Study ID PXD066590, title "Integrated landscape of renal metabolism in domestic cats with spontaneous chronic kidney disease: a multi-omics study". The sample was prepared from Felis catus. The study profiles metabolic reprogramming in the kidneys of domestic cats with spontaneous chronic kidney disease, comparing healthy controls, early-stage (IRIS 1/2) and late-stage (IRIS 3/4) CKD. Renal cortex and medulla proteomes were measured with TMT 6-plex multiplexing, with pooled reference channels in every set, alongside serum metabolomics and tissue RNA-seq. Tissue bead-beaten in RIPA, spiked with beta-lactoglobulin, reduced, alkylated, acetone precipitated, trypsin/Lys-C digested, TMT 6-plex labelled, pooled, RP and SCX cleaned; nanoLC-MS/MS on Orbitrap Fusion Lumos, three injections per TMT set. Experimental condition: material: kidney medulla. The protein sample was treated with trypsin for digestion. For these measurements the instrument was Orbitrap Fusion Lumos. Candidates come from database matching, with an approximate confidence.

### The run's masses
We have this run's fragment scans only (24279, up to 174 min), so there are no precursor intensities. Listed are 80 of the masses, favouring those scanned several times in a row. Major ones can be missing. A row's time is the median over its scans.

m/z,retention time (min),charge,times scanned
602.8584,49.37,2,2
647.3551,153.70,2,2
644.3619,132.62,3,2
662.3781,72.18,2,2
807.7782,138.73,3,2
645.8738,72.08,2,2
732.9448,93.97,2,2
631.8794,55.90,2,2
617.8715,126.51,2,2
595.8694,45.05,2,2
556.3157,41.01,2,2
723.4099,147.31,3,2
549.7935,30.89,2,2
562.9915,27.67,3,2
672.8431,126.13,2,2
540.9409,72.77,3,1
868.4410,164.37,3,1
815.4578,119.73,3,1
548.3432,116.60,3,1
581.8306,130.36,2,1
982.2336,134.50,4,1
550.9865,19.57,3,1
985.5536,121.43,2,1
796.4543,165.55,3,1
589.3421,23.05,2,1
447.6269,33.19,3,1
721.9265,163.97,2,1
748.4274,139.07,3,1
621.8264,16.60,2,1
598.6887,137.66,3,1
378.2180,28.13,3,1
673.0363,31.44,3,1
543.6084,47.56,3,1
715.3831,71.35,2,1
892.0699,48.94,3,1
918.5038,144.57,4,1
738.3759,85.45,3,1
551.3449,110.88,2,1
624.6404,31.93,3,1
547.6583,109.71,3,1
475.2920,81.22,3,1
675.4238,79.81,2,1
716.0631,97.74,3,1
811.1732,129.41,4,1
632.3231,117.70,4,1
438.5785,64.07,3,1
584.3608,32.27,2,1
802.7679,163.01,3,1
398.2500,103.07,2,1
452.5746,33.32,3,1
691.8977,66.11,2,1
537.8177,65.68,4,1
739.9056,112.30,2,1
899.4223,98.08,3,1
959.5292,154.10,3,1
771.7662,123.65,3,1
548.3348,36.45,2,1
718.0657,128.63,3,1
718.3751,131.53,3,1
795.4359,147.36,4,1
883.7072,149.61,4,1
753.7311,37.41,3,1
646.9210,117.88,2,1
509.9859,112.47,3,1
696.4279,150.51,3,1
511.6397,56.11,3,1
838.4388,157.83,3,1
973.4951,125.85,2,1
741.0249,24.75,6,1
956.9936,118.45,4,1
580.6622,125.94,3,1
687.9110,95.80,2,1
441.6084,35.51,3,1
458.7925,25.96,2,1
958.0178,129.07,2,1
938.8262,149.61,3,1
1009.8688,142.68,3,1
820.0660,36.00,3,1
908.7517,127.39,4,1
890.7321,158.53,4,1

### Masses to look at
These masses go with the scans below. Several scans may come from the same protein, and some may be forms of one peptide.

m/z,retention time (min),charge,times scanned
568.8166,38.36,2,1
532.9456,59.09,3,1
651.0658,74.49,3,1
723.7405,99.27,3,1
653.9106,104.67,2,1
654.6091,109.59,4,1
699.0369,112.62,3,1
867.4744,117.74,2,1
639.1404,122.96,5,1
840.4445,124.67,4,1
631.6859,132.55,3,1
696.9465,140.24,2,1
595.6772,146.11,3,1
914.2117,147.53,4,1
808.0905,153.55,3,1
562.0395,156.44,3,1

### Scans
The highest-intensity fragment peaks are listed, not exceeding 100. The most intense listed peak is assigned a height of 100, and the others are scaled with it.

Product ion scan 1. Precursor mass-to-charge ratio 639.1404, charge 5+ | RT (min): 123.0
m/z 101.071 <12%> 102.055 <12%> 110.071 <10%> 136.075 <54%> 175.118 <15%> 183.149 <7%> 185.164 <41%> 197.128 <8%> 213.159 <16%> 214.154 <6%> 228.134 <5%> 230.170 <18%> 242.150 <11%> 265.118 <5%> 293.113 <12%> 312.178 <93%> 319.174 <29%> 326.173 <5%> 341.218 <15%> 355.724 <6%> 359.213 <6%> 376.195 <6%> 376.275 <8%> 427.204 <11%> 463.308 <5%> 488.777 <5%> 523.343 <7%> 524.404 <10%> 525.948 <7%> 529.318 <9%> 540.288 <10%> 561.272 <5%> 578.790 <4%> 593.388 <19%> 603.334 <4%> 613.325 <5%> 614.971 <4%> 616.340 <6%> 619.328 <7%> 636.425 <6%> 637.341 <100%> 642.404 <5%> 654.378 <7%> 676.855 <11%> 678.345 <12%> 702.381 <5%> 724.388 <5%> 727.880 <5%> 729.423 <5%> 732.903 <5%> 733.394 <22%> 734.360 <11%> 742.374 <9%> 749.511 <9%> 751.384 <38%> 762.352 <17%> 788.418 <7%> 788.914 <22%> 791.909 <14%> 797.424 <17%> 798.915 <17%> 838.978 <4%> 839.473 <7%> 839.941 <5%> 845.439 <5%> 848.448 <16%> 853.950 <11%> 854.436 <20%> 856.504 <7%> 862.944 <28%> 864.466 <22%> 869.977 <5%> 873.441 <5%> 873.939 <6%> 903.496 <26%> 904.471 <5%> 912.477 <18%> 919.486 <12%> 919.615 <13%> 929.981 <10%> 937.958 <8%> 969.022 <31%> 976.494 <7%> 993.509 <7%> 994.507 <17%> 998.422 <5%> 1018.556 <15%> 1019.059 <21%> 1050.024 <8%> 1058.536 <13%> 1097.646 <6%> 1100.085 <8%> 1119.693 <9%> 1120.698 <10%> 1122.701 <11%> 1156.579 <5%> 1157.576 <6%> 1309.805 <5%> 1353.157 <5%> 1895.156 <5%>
Fragment annotation: 175.118 y1 +R, 312.178 y2 +H, 427.204 y3 +D, 540.288 y4 +L, 637.341 y5 +P, 319.174 y5++, 751.384 y6 +N, 376.195 y6++, 864.466 y7 +L, 993.509 y8 +E, 1156.579 y9 +Y, 578.790 y9++, 213.159 b2 +VL, 341.218 b3 +Q, 1309.805 b10, 838.978 b13++ +HTE, 903.496 b14++ +E, 969.022 b15++ +M, 1018.556 b16++ +V, 1100.085 b17++ +Y, 619.328 y5-H2O, 734.360 y6-NH3, 185.164 a2, 214.154 internal-LQ-CO, 228.134 internal-LN, 242.150 internal-LQ, 265.118 internal-YE-CO, 293.113 internal-YE, 326.173 internal-PLD, 101.071 immonium Q, 102.055 immonium E, 110.071 immonium H, 136.075 immonium Y, 230.170 intact tag, 839.473 b13++ 13C, 1019.059 b16++ 13C, 1157.576 y9 13C
Top candidate: VLQIQK[TMT6plex]EGAIHTEEMVYELNPLDHR 99%
From: C4a anaphylatoxin (A0ABI7YU38)

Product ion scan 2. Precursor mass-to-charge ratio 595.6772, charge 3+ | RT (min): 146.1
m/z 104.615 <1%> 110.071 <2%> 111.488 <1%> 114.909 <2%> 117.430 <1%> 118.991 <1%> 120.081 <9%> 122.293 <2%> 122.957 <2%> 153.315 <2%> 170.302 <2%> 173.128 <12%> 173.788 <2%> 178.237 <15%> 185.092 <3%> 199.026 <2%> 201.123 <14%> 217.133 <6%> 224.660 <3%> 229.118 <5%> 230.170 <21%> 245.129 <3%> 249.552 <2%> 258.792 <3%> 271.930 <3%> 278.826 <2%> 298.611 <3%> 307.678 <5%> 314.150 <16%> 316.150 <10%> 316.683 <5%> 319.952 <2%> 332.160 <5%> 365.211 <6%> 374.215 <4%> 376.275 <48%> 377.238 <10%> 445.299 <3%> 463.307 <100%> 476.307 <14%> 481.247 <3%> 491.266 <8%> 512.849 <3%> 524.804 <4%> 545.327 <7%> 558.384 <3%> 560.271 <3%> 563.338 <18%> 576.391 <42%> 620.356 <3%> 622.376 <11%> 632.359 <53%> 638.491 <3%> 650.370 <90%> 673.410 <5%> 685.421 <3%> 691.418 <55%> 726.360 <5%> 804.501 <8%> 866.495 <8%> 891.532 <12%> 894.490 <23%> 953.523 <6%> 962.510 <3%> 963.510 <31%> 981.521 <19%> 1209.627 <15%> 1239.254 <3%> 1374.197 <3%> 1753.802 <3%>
Fragment annotation: 376.275 y1 +K[TMT6plex], 463.307 y2 +S, 576.391 y3 +L, 691.418 y4 +D, 804.501 y5 +L, 891.532 y6 +S, 377.238 b1 +[TMT6plex]-F, 476.307 b2 +V, 563.338 b3 +S, 650.370 b4 +S, 894.490 b6 +PF, 981.521 b7 +S, 1209.627 b9 +LD, 445.299 y2-H2O, 558.384 y3-H2O, 673.410 y4-H2O, 545.327 b3-H2O, 632.359 b4-H2O, 963.510 b7-H2O, 622.376 a4, 866.495 a6, 953.523 a7, 173.128 internal-SL-CO, 185.092 internal-SP, 201.123 internal-SL, 217.133 internal-PF-CO, 229.118 internal-LD, 245.129 internal-PF, 314.150 internal-SPF-H2O, 316.150 internal-SLD, 332.160 internal-SPF, 560.271 internal-PFSLD, 120.081 immonium F, 230.170 intact tag
Top candidate: [TMT6plex]-FVSSPFSLDLSK[TMT6plex] 99%
From: C4a anaphylatoxin (A0ABI7YU38)

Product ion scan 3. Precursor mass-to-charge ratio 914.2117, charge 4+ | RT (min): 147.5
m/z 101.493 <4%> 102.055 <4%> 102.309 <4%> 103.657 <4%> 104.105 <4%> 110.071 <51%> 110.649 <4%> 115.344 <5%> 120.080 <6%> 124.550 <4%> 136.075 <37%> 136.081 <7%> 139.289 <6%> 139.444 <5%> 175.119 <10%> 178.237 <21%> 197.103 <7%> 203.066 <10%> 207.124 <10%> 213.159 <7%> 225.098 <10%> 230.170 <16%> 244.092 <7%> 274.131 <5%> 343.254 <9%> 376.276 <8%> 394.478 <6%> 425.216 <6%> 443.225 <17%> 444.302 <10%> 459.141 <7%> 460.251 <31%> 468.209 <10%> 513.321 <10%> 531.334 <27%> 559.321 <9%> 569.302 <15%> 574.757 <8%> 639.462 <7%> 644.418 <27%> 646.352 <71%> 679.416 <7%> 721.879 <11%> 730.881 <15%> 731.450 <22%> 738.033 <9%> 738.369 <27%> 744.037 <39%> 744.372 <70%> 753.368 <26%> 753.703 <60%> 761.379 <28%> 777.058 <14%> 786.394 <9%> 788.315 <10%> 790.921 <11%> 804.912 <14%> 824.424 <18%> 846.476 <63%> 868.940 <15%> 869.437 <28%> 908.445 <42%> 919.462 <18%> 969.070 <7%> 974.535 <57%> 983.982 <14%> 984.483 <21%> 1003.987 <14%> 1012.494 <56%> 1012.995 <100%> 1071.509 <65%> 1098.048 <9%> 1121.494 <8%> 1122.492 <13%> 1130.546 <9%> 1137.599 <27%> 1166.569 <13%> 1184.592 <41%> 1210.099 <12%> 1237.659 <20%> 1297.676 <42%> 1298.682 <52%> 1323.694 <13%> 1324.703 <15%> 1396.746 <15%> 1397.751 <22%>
Fragment annotation: 175.119 y1 +R, 460.251 y4 +PTS, 559.321 y5 +V, 646.352 y6 +S, 761.379 y7 +D, 908.445 y8 +F, 1071.509 y9 +Y, 1184.592 y10 +L, 1297.676 y11 +L, 1396.746 y12 +V, 343.254 b1 +[TMT6plex]-L, 444.302 b2 +T, 531.334 b3 +S, 644.418 b4 +L, 731.450 b5 +S, 846.476 b6 +D, 974.535 b7 +Q, 1137.599 b8 +Y, 1323.694 b10 +VS, 730.881 b11++ +H, 868.940 b13++ +FE, 919.462 b14++ +T, 983.982 b15++ +E, 1012.494 b16++ +G, 753.368 b18+++ +PH, 786.394 b19+++ +V, 443.225 y4-NH3, 513.321 b3-H2O, 721.879 b11-H2O++, 1003.987 b16-NH3++, 197.103 internal-SH-CO, 203.066 internal-SD, 213.159 internal-VL, 225.098 internal-SH, 244.092 internal-DQ, 102.055 immonium E, 110.071 immonium H, 120.080 immonium F, 136.075 immonium Y, 230.170 intact tag, 753.703 b18+++ 13C, 869.437 b13++ 13C, 984.483 b15++ 13C, 1012.995 b16++ 13C, 1298.682 y11 13C, 1324.703 b10 13C, 1397.751 y12 13C
Top candidate: [TMT6plex]-LTSLSDQYVSHFETEGPHVLLYFDSVPTSR 99%
From: C4a anaphylatoxin (A0ABI7YU38)

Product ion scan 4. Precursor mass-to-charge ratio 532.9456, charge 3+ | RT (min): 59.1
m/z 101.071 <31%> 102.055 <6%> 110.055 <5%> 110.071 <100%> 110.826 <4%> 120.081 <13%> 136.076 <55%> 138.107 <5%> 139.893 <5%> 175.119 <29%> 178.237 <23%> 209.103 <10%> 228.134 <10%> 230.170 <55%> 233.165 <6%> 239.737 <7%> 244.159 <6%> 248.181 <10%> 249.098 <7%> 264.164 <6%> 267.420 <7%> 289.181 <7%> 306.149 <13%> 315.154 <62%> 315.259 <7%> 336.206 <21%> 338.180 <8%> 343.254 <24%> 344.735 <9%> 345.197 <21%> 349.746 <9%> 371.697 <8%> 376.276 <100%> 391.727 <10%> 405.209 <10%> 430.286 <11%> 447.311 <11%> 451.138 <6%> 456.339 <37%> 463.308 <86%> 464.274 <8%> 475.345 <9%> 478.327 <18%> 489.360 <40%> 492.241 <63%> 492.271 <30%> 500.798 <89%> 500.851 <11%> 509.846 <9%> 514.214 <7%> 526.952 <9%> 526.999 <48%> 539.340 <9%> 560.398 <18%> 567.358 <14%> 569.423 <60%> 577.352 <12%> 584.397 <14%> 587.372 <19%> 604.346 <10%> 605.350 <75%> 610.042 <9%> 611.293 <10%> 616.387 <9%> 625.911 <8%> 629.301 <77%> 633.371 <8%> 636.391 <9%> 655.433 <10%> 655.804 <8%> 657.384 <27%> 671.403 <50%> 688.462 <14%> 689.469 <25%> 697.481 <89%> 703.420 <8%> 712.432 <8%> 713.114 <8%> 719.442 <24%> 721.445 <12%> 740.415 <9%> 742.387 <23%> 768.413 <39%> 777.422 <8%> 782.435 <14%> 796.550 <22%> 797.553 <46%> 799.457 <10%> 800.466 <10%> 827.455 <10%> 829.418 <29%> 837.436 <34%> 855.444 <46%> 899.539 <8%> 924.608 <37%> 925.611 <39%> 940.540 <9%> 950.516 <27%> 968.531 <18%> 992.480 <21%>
Fragment annotation: 175.119 y1 +R, 405.209 y3 +TE, 492.241 y4 +S, 629.301 y5 +H, 315.154 y5++, 742.387 y6 +L, 371.697 y6++, 829.418 y7 +S, 992.480 y8 +Y, 345.197 b1 +[TMT6plex]-D, 492.271 b2 +F, 605.350 b3 +I, 768.413 b4 +Y, 855.444 b5 +S, 968.531 b6 +L, 611.293 y5-H2O, 306.149 y5-H2O++, 837.436 b5-H2O, 950.516 b6-H2O, 464.274 a2, 577.352 a3, 740.415 a4, 827.455 a5, 940.540 a6, 338.180 internal-SLH, 102.055 immonium E, 110.071 immonium H, 120.081 immonium F, 136.076 immonium Y, 230.170 intact tag
Top candidate: [TMT6plex]-DFIYSLHSTER 99%
From: Transmembrane protein 65 (TMEM65, A0ABI7YIX9)

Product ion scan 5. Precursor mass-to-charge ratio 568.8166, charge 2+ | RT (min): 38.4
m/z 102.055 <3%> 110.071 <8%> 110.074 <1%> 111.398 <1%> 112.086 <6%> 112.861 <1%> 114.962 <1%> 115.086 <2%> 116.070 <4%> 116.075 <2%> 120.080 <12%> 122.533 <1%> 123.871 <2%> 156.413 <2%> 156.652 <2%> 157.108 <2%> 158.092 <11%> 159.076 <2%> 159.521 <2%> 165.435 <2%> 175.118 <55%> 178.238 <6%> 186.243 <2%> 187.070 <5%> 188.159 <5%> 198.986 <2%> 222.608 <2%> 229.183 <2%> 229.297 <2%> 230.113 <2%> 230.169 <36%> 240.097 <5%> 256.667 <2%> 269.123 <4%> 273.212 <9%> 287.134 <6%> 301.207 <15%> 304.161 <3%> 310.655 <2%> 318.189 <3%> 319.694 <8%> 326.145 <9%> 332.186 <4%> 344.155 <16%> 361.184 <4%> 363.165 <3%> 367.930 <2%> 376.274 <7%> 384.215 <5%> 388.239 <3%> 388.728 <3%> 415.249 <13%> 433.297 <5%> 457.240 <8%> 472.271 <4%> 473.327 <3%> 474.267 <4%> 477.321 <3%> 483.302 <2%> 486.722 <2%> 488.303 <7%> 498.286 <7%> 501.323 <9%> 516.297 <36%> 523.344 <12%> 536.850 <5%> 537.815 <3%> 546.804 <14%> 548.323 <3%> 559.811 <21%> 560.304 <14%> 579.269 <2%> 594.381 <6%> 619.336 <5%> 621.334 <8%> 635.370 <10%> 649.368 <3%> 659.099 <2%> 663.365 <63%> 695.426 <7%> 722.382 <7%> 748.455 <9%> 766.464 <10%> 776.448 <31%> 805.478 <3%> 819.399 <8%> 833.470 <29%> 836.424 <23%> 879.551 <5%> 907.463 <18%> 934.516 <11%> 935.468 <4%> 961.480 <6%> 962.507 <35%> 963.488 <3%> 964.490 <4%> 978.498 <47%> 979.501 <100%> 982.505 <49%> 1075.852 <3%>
Fragment annotation: 175.118 y1 +R, 304.161 y2 +E, 361.184 y3 +G, 474.267 y4 +L, 621.334 y5 +F, 722.382 y6 +T, 836.424 y7 +N, 301.207 b1 +[TMT6plex]-A, 415.249 b2 +N, 516.297 b3 +T, 663.365 b4 +F, 776.448 b5 +L, 833.470 b6 +G, 962.507 b7 +E, 157.108 y1-H2O, 158.092 y1-NH3, 287.134 y2-NH3, 344.155 y3-NH3, 457.240 y4-NH3, 819.399 y7-NH3, 498.286 b3-H2O, 273.212 a1, 488.303 a3, 635.370 a4, 748.455 a5, 805.478 a6, 934.516 a7, 559.811 parent-H2O++, 560.304 parent-NH3++, 159.076 internal-GE-CO, 187.070 internal-GE, 363.165 internal-NTF, 102.055 immonium E, 112.086 immonium R-NH3, 120.080 immonium F, 230.169 intact tag
Top candidate: [TMT6plex]-ANTFLGER 99%
From: C4a anaphylatoxin (A0ABI7YU38)

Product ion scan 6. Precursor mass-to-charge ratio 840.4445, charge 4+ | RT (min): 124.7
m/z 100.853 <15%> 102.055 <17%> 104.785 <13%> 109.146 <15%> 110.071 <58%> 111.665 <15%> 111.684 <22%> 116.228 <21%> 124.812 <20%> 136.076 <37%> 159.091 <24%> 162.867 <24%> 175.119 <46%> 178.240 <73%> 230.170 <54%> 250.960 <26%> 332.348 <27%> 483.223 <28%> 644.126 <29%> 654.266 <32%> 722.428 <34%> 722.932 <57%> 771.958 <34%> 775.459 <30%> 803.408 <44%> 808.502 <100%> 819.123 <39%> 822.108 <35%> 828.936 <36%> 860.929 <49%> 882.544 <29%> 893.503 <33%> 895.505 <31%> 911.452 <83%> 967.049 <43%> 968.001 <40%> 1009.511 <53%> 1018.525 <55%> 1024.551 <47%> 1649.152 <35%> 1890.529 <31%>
Fragment annotation: 175.119 y1 +R, 895.505 y8, 1024.551 y9 +E, 775.459 b5, 803.408 b12++, 860.929 b13++ +D, 911.452 b14++ +T, 968.001 b15++ +L, 1018.525 b16++ +T, 1009.511 b16-H2O++, 102.055 immonium E, 110.071 immonium H, 230.170 intact tag
Top candidate: [TMT6plex]-VFALDQNM[Oxidation]RPSTDTLTVTVENSHGLLVR 90%
From: C4a anaphylatoxin (A0ABI7YU38)

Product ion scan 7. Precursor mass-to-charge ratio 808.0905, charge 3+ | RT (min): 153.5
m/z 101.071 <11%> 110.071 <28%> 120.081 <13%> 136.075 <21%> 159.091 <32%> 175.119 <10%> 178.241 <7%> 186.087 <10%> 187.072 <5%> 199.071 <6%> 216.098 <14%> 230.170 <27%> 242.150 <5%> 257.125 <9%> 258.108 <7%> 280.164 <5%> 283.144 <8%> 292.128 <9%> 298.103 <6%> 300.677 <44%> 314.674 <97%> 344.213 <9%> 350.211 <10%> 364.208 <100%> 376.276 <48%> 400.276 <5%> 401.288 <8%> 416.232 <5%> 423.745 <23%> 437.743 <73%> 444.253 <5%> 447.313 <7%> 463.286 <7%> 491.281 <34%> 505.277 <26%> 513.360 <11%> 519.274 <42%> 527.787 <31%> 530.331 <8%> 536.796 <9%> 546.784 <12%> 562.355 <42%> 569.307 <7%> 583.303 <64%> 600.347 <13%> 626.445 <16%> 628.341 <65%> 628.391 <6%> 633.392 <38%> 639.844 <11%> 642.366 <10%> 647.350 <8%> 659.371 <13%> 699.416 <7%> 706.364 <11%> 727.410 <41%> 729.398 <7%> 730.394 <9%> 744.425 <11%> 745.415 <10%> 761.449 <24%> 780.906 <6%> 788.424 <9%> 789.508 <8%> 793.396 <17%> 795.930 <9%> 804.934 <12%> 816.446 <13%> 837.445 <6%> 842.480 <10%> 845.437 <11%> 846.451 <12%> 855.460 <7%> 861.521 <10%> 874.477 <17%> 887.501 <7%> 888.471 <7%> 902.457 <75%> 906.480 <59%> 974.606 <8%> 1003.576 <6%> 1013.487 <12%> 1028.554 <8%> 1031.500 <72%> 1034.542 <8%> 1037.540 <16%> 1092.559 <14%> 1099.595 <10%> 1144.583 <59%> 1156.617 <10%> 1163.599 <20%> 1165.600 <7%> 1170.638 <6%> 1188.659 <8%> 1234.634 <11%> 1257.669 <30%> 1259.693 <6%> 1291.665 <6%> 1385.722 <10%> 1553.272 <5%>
Fragment annotation: 175.119 y1 +R, 401.288 y3 +LL, 530.331 y4 +E, 659.371 y5 +E, 845.437 y7 +GE, 902.457 y8 +G, 1031.500 y9 +E, 1144.583 y10 +L, 1257.669 y11 +L, 1385.722 y12 +Q, 344.213 b1 +[TMT6plex]-N, 491.281 b2 +F, 628.341 b3 +H, 314.674 b3++, 727.410 b4 +V, 364.208 b4++, 874.477 b5 +F, 437.743 b5++, 1037.540 b6 +Y, 519.274 b6++, 1165.600 b7 +Q, 583.303 b7++, 639.844 b8++ +L, 1013.487 y9-H2O, 780.906 b11-NH3++, 463.286 a2, 600.347 a3, 699.416 a4, 187.072 internal-EG, 242.150 internal-QL, 292.128 internal-YQ, 101.071 immonium Q, 110.071 immonium H, 120.081 immonium F, 136.075 immonium Y, 230.170 intact tag
Top candidate: [TMT6plex]-NFHVFYQLLEGGEEELLR 99%
From: Myosin IC (MYO1C, A0ABI8ALD7)

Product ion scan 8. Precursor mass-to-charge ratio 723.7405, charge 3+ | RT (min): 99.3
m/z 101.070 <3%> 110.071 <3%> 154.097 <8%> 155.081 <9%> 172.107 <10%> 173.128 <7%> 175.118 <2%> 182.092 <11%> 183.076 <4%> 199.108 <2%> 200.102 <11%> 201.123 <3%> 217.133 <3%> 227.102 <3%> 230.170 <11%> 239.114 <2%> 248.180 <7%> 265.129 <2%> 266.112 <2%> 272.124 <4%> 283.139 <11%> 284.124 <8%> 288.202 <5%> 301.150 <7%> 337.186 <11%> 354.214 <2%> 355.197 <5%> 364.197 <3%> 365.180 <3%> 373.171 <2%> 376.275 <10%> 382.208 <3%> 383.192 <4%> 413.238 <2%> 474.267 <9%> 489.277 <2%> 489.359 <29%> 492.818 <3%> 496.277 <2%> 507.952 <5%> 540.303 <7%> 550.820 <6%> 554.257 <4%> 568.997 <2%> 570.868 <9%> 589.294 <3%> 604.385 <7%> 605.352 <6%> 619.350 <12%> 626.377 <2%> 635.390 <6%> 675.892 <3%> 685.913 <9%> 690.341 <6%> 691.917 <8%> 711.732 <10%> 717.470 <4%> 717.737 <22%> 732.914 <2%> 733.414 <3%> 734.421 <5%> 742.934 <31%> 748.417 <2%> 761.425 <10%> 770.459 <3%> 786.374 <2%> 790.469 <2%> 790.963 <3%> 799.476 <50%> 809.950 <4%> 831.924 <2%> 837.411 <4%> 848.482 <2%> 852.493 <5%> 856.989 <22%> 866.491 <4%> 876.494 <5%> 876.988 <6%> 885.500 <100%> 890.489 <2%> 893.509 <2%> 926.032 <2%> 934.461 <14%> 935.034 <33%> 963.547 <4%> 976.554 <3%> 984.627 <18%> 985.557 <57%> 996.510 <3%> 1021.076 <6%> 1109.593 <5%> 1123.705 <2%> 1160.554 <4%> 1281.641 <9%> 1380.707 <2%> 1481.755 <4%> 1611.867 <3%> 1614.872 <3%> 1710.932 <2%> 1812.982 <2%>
Fragment annotation: 376.275 y1 +K[TMT6plex], 489.359 y2 +L, 604.385 y3 +D, 717.470 y4 +L, 984.627 y7 +PGL, 492.818 y7++, 570.868 y8++ +R, 635.390 y9++ +E, 685.913 y10++ +T, 742.934 y11++ +N, 799.476 y12++ +I, 856.989 y13++ +D, 885.500 y14++ +G, 935.034 y15++ +V, 985.557 y16++ +T, 1021.076 y17++ +A, 200.102 b2 +QA, 301.150 b3 +T, 1123.705 y8-NH3, 734.421 y11-NH3++, 790.469 y12-H2O++, 790.963 y12-NH3++, 848.482 y13-NH3++, 876.494 y14-H2O++, 876.988 y14-NH3++, 926.032 y15-H2O++, 976.554 y16-H2O++, 182.092 b2-H2O, 183.076 b2-NH3, 283.139 b3-H2O, 284.124 b3-NH3, 382.208 b4-H2O, 383.192 b4-NH3, 554.257 b6-H2O, 831.924 b16-H2O++, 101.070 a1, 172.107 a2, 717.737 parent-H2O+++, 155.081 internal-PG, 173.128 internal-TV-CO, 201.123 internal-TV, 272.124 internal-VGD, 373.171 internal-TVGD, 496.277 internal-PGLLD, 230.170 intact tag
Top candidate: QATVGDINTERPGLLDLK[TMT6plex] 99%
From: Acyl-CoA-binding protein (REEP5, A0ABI7WN12)

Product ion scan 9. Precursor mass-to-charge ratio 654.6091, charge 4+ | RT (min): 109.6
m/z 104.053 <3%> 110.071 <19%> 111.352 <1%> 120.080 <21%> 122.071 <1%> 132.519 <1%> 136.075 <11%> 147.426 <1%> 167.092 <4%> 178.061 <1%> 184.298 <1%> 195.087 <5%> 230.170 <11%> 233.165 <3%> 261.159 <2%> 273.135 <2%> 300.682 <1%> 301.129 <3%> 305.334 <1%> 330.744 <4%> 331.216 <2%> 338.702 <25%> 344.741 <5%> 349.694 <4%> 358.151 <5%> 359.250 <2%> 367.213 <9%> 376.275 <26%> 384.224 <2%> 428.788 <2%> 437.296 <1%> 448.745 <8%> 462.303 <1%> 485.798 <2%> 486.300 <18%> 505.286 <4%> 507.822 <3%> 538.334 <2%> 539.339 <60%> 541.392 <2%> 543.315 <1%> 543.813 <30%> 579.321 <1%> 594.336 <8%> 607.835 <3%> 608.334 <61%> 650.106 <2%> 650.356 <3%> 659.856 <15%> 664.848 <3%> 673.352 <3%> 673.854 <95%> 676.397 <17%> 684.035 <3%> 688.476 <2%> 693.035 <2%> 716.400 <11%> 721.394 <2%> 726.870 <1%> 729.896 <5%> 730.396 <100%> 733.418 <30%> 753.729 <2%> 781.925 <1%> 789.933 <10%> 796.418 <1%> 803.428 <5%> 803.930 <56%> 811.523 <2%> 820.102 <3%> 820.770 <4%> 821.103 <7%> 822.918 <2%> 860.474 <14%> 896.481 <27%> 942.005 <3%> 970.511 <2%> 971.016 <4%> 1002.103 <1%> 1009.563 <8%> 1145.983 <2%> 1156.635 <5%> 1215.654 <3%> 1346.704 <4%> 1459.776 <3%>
Fragment annotation: 376.275 y1 +K[TMT6plex], 539.339 y2 +Y, 676.397 y3 +H, 338.702 y3++, 733.418 y4 +G, 367.213 y4++, 896.481 y5 +Y, 448.745 y5++, 1009.563 y6 +I, 505.286 y6++, 1156.635 y7 +F, 822.918 y11++, 331.216 b1 +[TMT6plex]-T, 688.476 b2 +K[TMT6plex], 344.741 b2++, 428.788 b4++ +PA, 486.300 b5++ +D, 543.813 b6++ +D, 1215.654 b7 +E, 608.334 b7++, 1346.704 b8 +M, 673.854 b8++, 1459.776 b9 +L, 730.396 b9++, 803.930 b10++ +F, 860.474 b11++ +I, 942.005 b12++ +Y, 970.511 b13++ +G, 693.035 b14+++ +H, 359.250 y1-NH3, 664.848 b8-H2O++, 721.394 b9-H2O++, 650.106 parent-H2O++++, 650.356 parent-NH3++++, 167.092 internal-GH-CO, 195.087 internal-GH, 233.165 internal-LF-CO, 261.159 internal-LF, 273.135 internal-HY-CO, 301.129 internal-HY, 358.151 internal-YGH, 104.053 immonium M, 110.071 immonium H, 120.080 immonium F, 136.075 immonium Y, 230.170 intact tag, 971.016 b13++ 13C
Top candidate: [TMT6plex]-TK[TMT6plex]PADDEMLFIYGHYK[TMT6plex] 99%
From: Acyl-CoA-binding protein (REEP5, A0ABI7WN12)

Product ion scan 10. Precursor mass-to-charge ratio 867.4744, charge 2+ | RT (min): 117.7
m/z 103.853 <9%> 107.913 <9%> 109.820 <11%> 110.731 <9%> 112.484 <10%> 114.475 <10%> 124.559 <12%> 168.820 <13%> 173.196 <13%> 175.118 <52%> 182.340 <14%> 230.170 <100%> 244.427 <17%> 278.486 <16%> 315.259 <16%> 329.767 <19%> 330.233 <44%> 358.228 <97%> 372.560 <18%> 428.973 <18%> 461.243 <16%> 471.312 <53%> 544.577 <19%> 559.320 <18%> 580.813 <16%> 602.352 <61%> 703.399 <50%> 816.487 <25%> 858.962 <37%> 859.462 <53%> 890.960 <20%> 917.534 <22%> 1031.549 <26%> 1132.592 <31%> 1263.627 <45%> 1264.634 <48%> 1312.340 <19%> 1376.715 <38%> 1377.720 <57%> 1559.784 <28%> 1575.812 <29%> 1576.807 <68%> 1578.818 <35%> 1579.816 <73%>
Fragment annotation: 175.118 y1 +R, 461.243 y4 +SQA, 1031.549 y9, 1132.592 y10 +T, 1263.627 y11 +M, 1376.715 y12 +L, 358.228 b1 +[TMT6plex]-Q, 471.312 b2 +L, 602.352 b3 +M, 703.399 b4 +T, 816.487 b5 +L, 917.534 b6 +T, 330.233 a1, 858.962 parent-NH3++, 230.170 intact tag, 859.462 parent-NH3++ 13C, 1264.634 y11 13C, 1377.720 y12 13C
Top candidate: [TMT6plex]-QLMTLTNELSQAR 99%
From: FERM domain-containing protein (EZR, A0ABI7YBG6)

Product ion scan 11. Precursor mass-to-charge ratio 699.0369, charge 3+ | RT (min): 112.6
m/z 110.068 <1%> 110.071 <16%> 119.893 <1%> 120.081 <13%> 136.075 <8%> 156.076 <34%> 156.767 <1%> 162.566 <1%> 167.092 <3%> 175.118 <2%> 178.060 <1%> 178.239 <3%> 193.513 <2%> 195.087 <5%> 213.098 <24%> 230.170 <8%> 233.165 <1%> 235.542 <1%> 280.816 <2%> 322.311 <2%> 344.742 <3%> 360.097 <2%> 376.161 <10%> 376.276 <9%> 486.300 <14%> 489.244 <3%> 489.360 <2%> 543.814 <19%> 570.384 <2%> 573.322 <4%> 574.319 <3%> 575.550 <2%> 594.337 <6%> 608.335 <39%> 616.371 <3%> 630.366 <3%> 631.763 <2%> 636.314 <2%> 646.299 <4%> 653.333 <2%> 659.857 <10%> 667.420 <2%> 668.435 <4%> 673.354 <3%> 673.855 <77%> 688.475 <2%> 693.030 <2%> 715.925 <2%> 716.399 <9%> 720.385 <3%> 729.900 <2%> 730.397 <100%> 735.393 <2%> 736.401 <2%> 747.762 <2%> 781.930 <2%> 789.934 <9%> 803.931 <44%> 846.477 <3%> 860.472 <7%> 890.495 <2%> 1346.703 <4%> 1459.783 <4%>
Against scan 9, this peptide measures about 520.32 Da lighter. Recurring here: scan 9's b6++, b7++, b8, b8++, b9, b9++, b10++ and b11++. Shifted by that mass: that scan's y3 to 156.076 (y1 here), y4 to 213.098 (y2 here), y5 to 376.161 (y3 here), y6 to 489.244 (y4 here), y7 to 636.314 (y5 here).
Fragment annotation: 156.076 y1 +H, 213.098 y2 +G, 376.161 y3 +Y, 489.244 y4 +I, 636.314 y5 +F, 688.475 b2 +[TMT6plex]-TK[TMT6plex], 344.742 b2++, 486.300 b5++ +PAD, 543.814 b6++ +D, 608.335 b7++ +E, 1346.703 b8 +M, 673.855 b8++, 1459.783 b9 +L, 730.397 b9++, 803.931 b10++ +F, 860.472 b11++ +I, 195.087 y2-H2O, 693.030 parent-H2O+++, 110.071 immonium H, 120.081 immonium F, 136.075 immonium Y, 230.170 intact tag
Top candidate: [TMT6plex]-TK[TMT6plex]PADDEMLFIYGH 99%
From: Acyl-CoA-binding protein (REEP5, A0ABI7WN12)

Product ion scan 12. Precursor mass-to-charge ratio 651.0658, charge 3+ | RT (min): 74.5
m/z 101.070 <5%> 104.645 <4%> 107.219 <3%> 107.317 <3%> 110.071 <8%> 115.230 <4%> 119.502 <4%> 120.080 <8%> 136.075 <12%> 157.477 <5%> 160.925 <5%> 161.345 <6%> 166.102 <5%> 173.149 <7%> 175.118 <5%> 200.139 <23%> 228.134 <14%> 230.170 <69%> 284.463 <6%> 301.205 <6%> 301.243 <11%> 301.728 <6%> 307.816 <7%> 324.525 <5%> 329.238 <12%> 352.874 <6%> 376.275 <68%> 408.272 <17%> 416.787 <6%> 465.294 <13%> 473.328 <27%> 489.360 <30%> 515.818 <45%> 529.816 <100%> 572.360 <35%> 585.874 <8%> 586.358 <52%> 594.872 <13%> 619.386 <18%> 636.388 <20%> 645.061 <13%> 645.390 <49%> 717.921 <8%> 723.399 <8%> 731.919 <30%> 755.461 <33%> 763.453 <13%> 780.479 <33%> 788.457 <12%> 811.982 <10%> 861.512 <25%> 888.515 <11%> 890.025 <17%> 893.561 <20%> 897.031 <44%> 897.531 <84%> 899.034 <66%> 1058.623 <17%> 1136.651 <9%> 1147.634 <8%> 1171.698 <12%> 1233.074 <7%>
Fragment annotation: 376.275 y1 +K[TMT6plex], 489.360 y2 +L, 780.479 y4 +QY, 893.561 y5 +L, 1136.651 y7 +NE, 811.982 y9++ +K[TMT6plex]E, 329.238 b1 +[TMT6plex]-V, 408.272 b3++ +K[TMT6plex]E, 465.294 b4++ +N, 1058.623 b5 +E, 529.816 b5++, 1171.698 b6 +L, 586.358 b6++, 731.919 b8++ +QY, 788.457 b9++ +L, 763.453 y4-NH3, 723.399 b8-NH3++, 301.243 a1, 645.061 parent-H2O+++, 645.390 parent-NH3+++, 101.070 immonium Q, 136.075 immonium Y, 230.170 intact tag
Top candidate: [TMT6plex]-VK[TMT6plex]ENELQYLK[TMT6plex] 99%
From: PH domain-containing protein (DEF6, A0ABI8A3E1)

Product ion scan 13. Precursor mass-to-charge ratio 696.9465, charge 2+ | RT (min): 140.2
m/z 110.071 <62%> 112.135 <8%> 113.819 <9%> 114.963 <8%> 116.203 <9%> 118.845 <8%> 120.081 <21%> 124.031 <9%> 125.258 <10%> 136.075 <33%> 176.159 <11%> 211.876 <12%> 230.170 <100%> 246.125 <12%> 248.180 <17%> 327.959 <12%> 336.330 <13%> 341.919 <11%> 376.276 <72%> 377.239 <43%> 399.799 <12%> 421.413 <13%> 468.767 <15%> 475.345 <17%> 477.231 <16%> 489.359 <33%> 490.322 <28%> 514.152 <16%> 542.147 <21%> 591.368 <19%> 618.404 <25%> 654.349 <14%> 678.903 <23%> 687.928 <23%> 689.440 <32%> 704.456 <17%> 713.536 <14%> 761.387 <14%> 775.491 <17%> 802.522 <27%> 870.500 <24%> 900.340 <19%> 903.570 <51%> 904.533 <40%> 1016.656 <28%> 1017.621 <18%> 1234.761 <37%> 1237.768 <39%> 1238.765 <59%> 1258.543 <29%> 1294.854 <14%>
Fragment annotation: 376.276 y1 +K[TMT6plex], 489.359 y2 +L, 618.404 y3 +E, 689.440 y4 +A, 802.522 y5 +L, 903.570 y6 +T, 1016.656 y7 +I, 377.239 b1 +[TMT6plex]-F, 490.322 b2 +I, 591.368 b3 +T, 704.456 b4 +L, 775.491 b5 +A, 904.533 b6 +E, 1017.621 b7 +L, 120.081 immonium F, 230.170 intact tag
Top candidate: [TMT6plex]-FITLAELK[TMT6plex] 99%
From: Thymocyte nuclear protein 1 (THYN1, A0ABI7XBA0)

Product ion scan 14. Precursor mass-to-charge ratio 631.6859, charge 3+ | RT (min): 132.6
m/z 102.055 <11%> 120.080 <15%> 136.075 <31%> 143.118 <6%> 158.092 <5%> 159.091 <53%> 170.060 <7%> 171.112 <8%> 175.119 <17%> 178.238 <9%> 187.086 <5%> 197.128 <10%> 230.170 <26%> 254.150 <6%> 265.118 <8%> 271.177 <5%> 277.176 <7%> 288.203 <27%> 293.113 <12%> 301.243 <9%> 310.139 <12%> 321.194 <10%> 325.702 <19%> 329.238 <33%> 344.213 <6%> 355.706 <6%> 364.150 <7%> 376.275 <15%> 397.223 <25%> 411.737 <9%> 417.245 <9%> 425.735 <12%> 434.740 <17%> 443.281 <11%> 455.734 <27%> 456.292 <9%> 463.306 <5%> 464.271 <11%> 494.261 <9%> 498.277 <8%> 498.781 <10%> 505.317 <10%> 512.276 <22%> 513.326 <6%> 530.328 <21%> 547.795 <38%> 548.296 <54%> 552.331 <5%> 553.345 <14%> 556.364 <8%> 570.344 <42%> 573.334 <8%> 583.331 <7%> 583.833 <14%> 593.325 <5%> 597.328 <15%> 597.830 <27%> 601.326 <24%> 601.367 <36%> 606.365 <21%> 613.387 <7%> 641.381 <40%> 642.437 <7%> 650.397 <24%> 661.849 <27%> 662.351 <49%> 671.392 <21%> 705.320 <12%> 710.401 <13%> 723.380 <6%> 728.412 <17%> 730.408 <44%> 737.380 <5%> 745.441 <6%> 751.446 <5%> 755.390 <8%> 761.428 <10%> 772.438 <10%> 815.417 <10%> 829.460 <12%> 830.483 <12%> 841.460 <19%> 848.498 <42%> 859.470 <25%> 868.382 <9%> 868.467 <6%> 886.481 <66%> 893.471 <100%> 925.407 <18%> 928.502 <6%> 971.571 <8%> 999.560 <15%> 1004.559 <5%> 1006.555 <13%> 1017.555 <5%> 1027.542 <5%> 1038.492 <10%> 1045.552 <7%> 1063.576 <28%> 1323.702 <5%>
Fragment annotation: 175.119 y1 +R, 288.203 y2 +L, 456.292 y4 +PA, 553.345 y5 +P, 277.176 y5++, 650.397 y6 +P, 325.702 y6++, 751.446 y7 +T, 848.498 y8 +P, 344.213 b1 +[TMT6plex]-N, 443.281 b2 +V, 556.364 b3 +L, 671.392 b4 +D, 772.438 b5 +T, 859.470 b6 +S, 1045.552 b7 +W, 158.092 y1-NH3, 271.177 y2-NH3, 830.483 y8-H2O, 1017.555 y9-NH3, 841.460 b6-H2O, 1027.542 b7-H2O, 159.091 immonium W, 230.170 intact tag
Top candidate: [TMT6plex]-NVLDTSWPTPPPALR 99%
From: Myosin IC (MYO1C, A0ABI8ALD7)

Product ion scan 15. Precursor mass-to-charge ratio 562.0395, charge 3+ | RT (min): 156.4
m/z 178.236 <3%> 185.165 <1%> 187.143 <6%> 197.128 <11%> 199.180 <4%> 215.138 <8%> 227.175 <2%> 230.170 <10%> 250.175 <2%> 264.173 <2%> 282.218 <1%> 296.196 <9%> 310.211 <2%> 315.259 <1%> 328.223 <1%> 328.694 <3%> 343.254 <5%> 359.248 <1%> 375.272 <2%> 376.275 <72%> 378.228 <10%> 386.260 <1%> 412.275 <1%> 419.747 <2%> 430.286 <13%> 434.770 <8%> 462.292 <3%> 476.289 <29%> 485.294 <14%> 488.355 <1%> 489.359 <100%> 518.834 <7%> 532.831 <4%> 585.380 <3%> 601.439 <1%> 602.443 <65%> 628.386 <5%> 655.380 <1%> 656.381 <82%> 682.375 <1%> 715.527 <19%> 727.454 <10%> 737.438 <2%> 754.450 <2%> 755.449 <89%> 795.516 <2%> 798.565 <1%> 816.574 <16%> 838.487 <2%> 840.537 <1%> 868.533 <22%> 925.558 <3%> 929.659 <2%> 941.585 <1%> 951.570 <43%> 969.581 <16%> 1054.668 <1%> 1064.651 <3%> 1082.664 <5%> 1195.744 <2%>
Fragment annotation: 376.275 y1 +K[TMT6plex], 489.359 y2 +I, 602.443 y3 +L, 715.527 y4 +L, 816.574 y5 +T, 929.659 y6 +L, 343.254 b1 +[TMT6plex]-L, 430.286 b2 +S, 656.381 b4 +PE, 755.449 b5 +V, 868.533 b6 +L, 969.581 b7 +T, 1082.664 b8 +L, 1195.744 b9 +L, 359.248 y1-NH3, 798.565 y5-H2O, 412.275 b2-H2O, 737.438 b5-H2O, 951.570 b7-H2O, 1064.651 b8-H2O, 315.259 a1, 628.386 a4, 727.454 a5, 840.537 a6, 941.585 a7, 1054.668 a8, 187.143 internal-LT-CO, 197.128 internal-LT-H2O, 199.180 internal-LL-CO, 215.138 internal-LT, 227.175 internal-LL, 310.211 internal-LTL-H2O, 328.223 internal-LTL, 230.170 intact tag
Top candidate: [TMT6plex]-LSPEVLTLLIK[TMT6plex] 99%
From: Lon protease homolog, mitochondrial (LONP1, A0ABI7ZML1)

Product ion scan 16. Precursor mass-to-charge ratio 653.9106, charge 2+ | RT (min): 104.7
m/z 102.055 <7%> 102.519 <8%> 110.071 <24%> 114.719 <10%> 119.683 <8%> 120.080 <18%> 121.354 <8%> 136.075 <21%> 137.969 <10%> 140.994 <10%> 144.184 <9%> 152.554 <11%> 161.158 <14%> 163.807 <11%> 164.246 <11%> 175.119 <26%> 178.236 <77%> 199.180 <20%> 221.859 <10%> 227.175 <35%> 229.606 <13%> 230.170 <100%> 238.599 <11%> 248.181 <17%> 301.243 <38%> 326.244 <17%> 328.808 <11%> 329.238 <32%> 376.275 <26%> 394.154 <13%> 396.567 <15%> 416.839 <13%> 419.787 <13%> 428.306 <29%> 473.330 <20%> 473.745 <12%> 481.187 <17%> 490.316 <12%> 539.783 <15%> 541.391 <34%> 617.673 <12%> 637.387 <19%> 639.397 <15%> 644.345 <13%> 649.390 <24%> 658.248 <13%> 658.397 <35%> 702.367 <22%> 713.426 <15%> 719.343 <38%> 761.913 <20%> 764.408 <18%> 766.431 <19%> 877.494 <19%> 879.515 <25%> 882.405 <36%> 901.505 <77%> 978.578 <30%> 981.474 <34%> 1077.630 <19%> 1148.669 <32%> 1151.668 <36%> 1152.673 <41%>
Fragment annotation: 376.275 y1 +K[TMT6plex], 490.316 y2 +N, 637.387 y3 +F, 766.431 y4 +E, 879.515 y5 +I, 978.578 y6 +V, 329.238 b1 +[TMT6plex]-V, 428.306 b2 +V, 541.391 b3 +I, 301.243 a1, 102.055 immonium E, 120.080 immonium F, 230.170 intact tag
Top candidate: [TMT6plex]-VVIEFNK[TMT6plex] 99%
From: Myosin light polypeptide 6 (MYL6B, A0ABI7ZUQ2)

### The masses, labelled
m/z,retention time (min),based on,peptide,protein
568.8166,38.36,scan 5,[TMT6plex]-ANTFLGER,C4a anaphylatoxin (A0ABI7YU38)
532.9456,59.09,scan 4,[TMT6plex]-DFIYSLHSTER,TMEM65
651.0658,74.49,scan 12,[TMT6plex]-VK[TMT6plex]ENELQYLK[TMT6plex],DEF6
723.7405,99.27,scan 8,QATVGDINTERPGLLDLK[TMT6plex],REEP5
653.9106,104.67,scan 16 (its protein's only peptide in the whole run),[TMT6plex]-VVIEFNK[TMT6plex],MYL6B (rests on one peptide)
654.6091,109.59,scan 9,[TMT6plex]-TK[TMT6plex]PADDEMLFIYGHYK[TMT6plex],REEP5
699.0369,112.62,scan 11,[TMT6plex]-TK[TMT6plex]PADDEMLFIYGH,REEP5
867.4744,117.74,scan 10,[TMT6plex]-QLMTLTNELSQAR,EZR
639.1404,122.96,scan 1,VLQIQK[TMT6plex]EGAIHTEEMVYELNPLDHR,C4a anaphylatoxin (A0ABI7YU38)
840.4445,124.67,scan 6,[TMT6plex]-VFALDQNM[Oxidation]RPSTDTLTVTVENSHGLLVR,C4a anaphylatoxin (A0ABI7YU38)
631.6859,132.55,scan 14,[TMT6plex]-NVLDTSWPTPPPALR,MYO1C
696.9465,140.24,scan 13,[TMT6plex]-FITLAELK[TMT6plex],THYN1
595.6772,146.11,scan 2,[TMT6plex]-FVSSPFSLDLSK[TMT6plex],C4a anaphylatoxin (A0ABI7YU38)
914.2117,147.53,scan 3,[TMT6plex]-LTSLSDQYVSHFETEGPHVLLYFDSVPTSR,C4a anaphylatoxin (A0ABI7YU38)
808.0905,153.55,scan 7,[TMT6plex]-NFHVFYQLLEGGEEELLR,MYO1C
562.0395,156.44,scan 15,[TMT6plex]-LSPEVLTLLIK[TMT6plex],LONP1

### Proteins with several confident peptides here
- Scans 1, 2, 3, 5 and 6: 5 peptides of C4a anaphylatoxin (A0ABI7YU38). These scans cover residues 265-292, 467-478, 1034-1058, 1279-1286 and 1608-1637 of its 1848 residues.
- Scans 7 and 14: 2 peptides of Myosin IC (MYO1C, A0ABI8ALD7). These scans cover residues 217-234 and 835-849 of its 1071 residues.
- Scans 8, 9 and 11: 3 peptides of Acyl-CoA-binding protein (REEP5, A0ABI7WN12). These scans cover residues 108-141 of its 177 residues.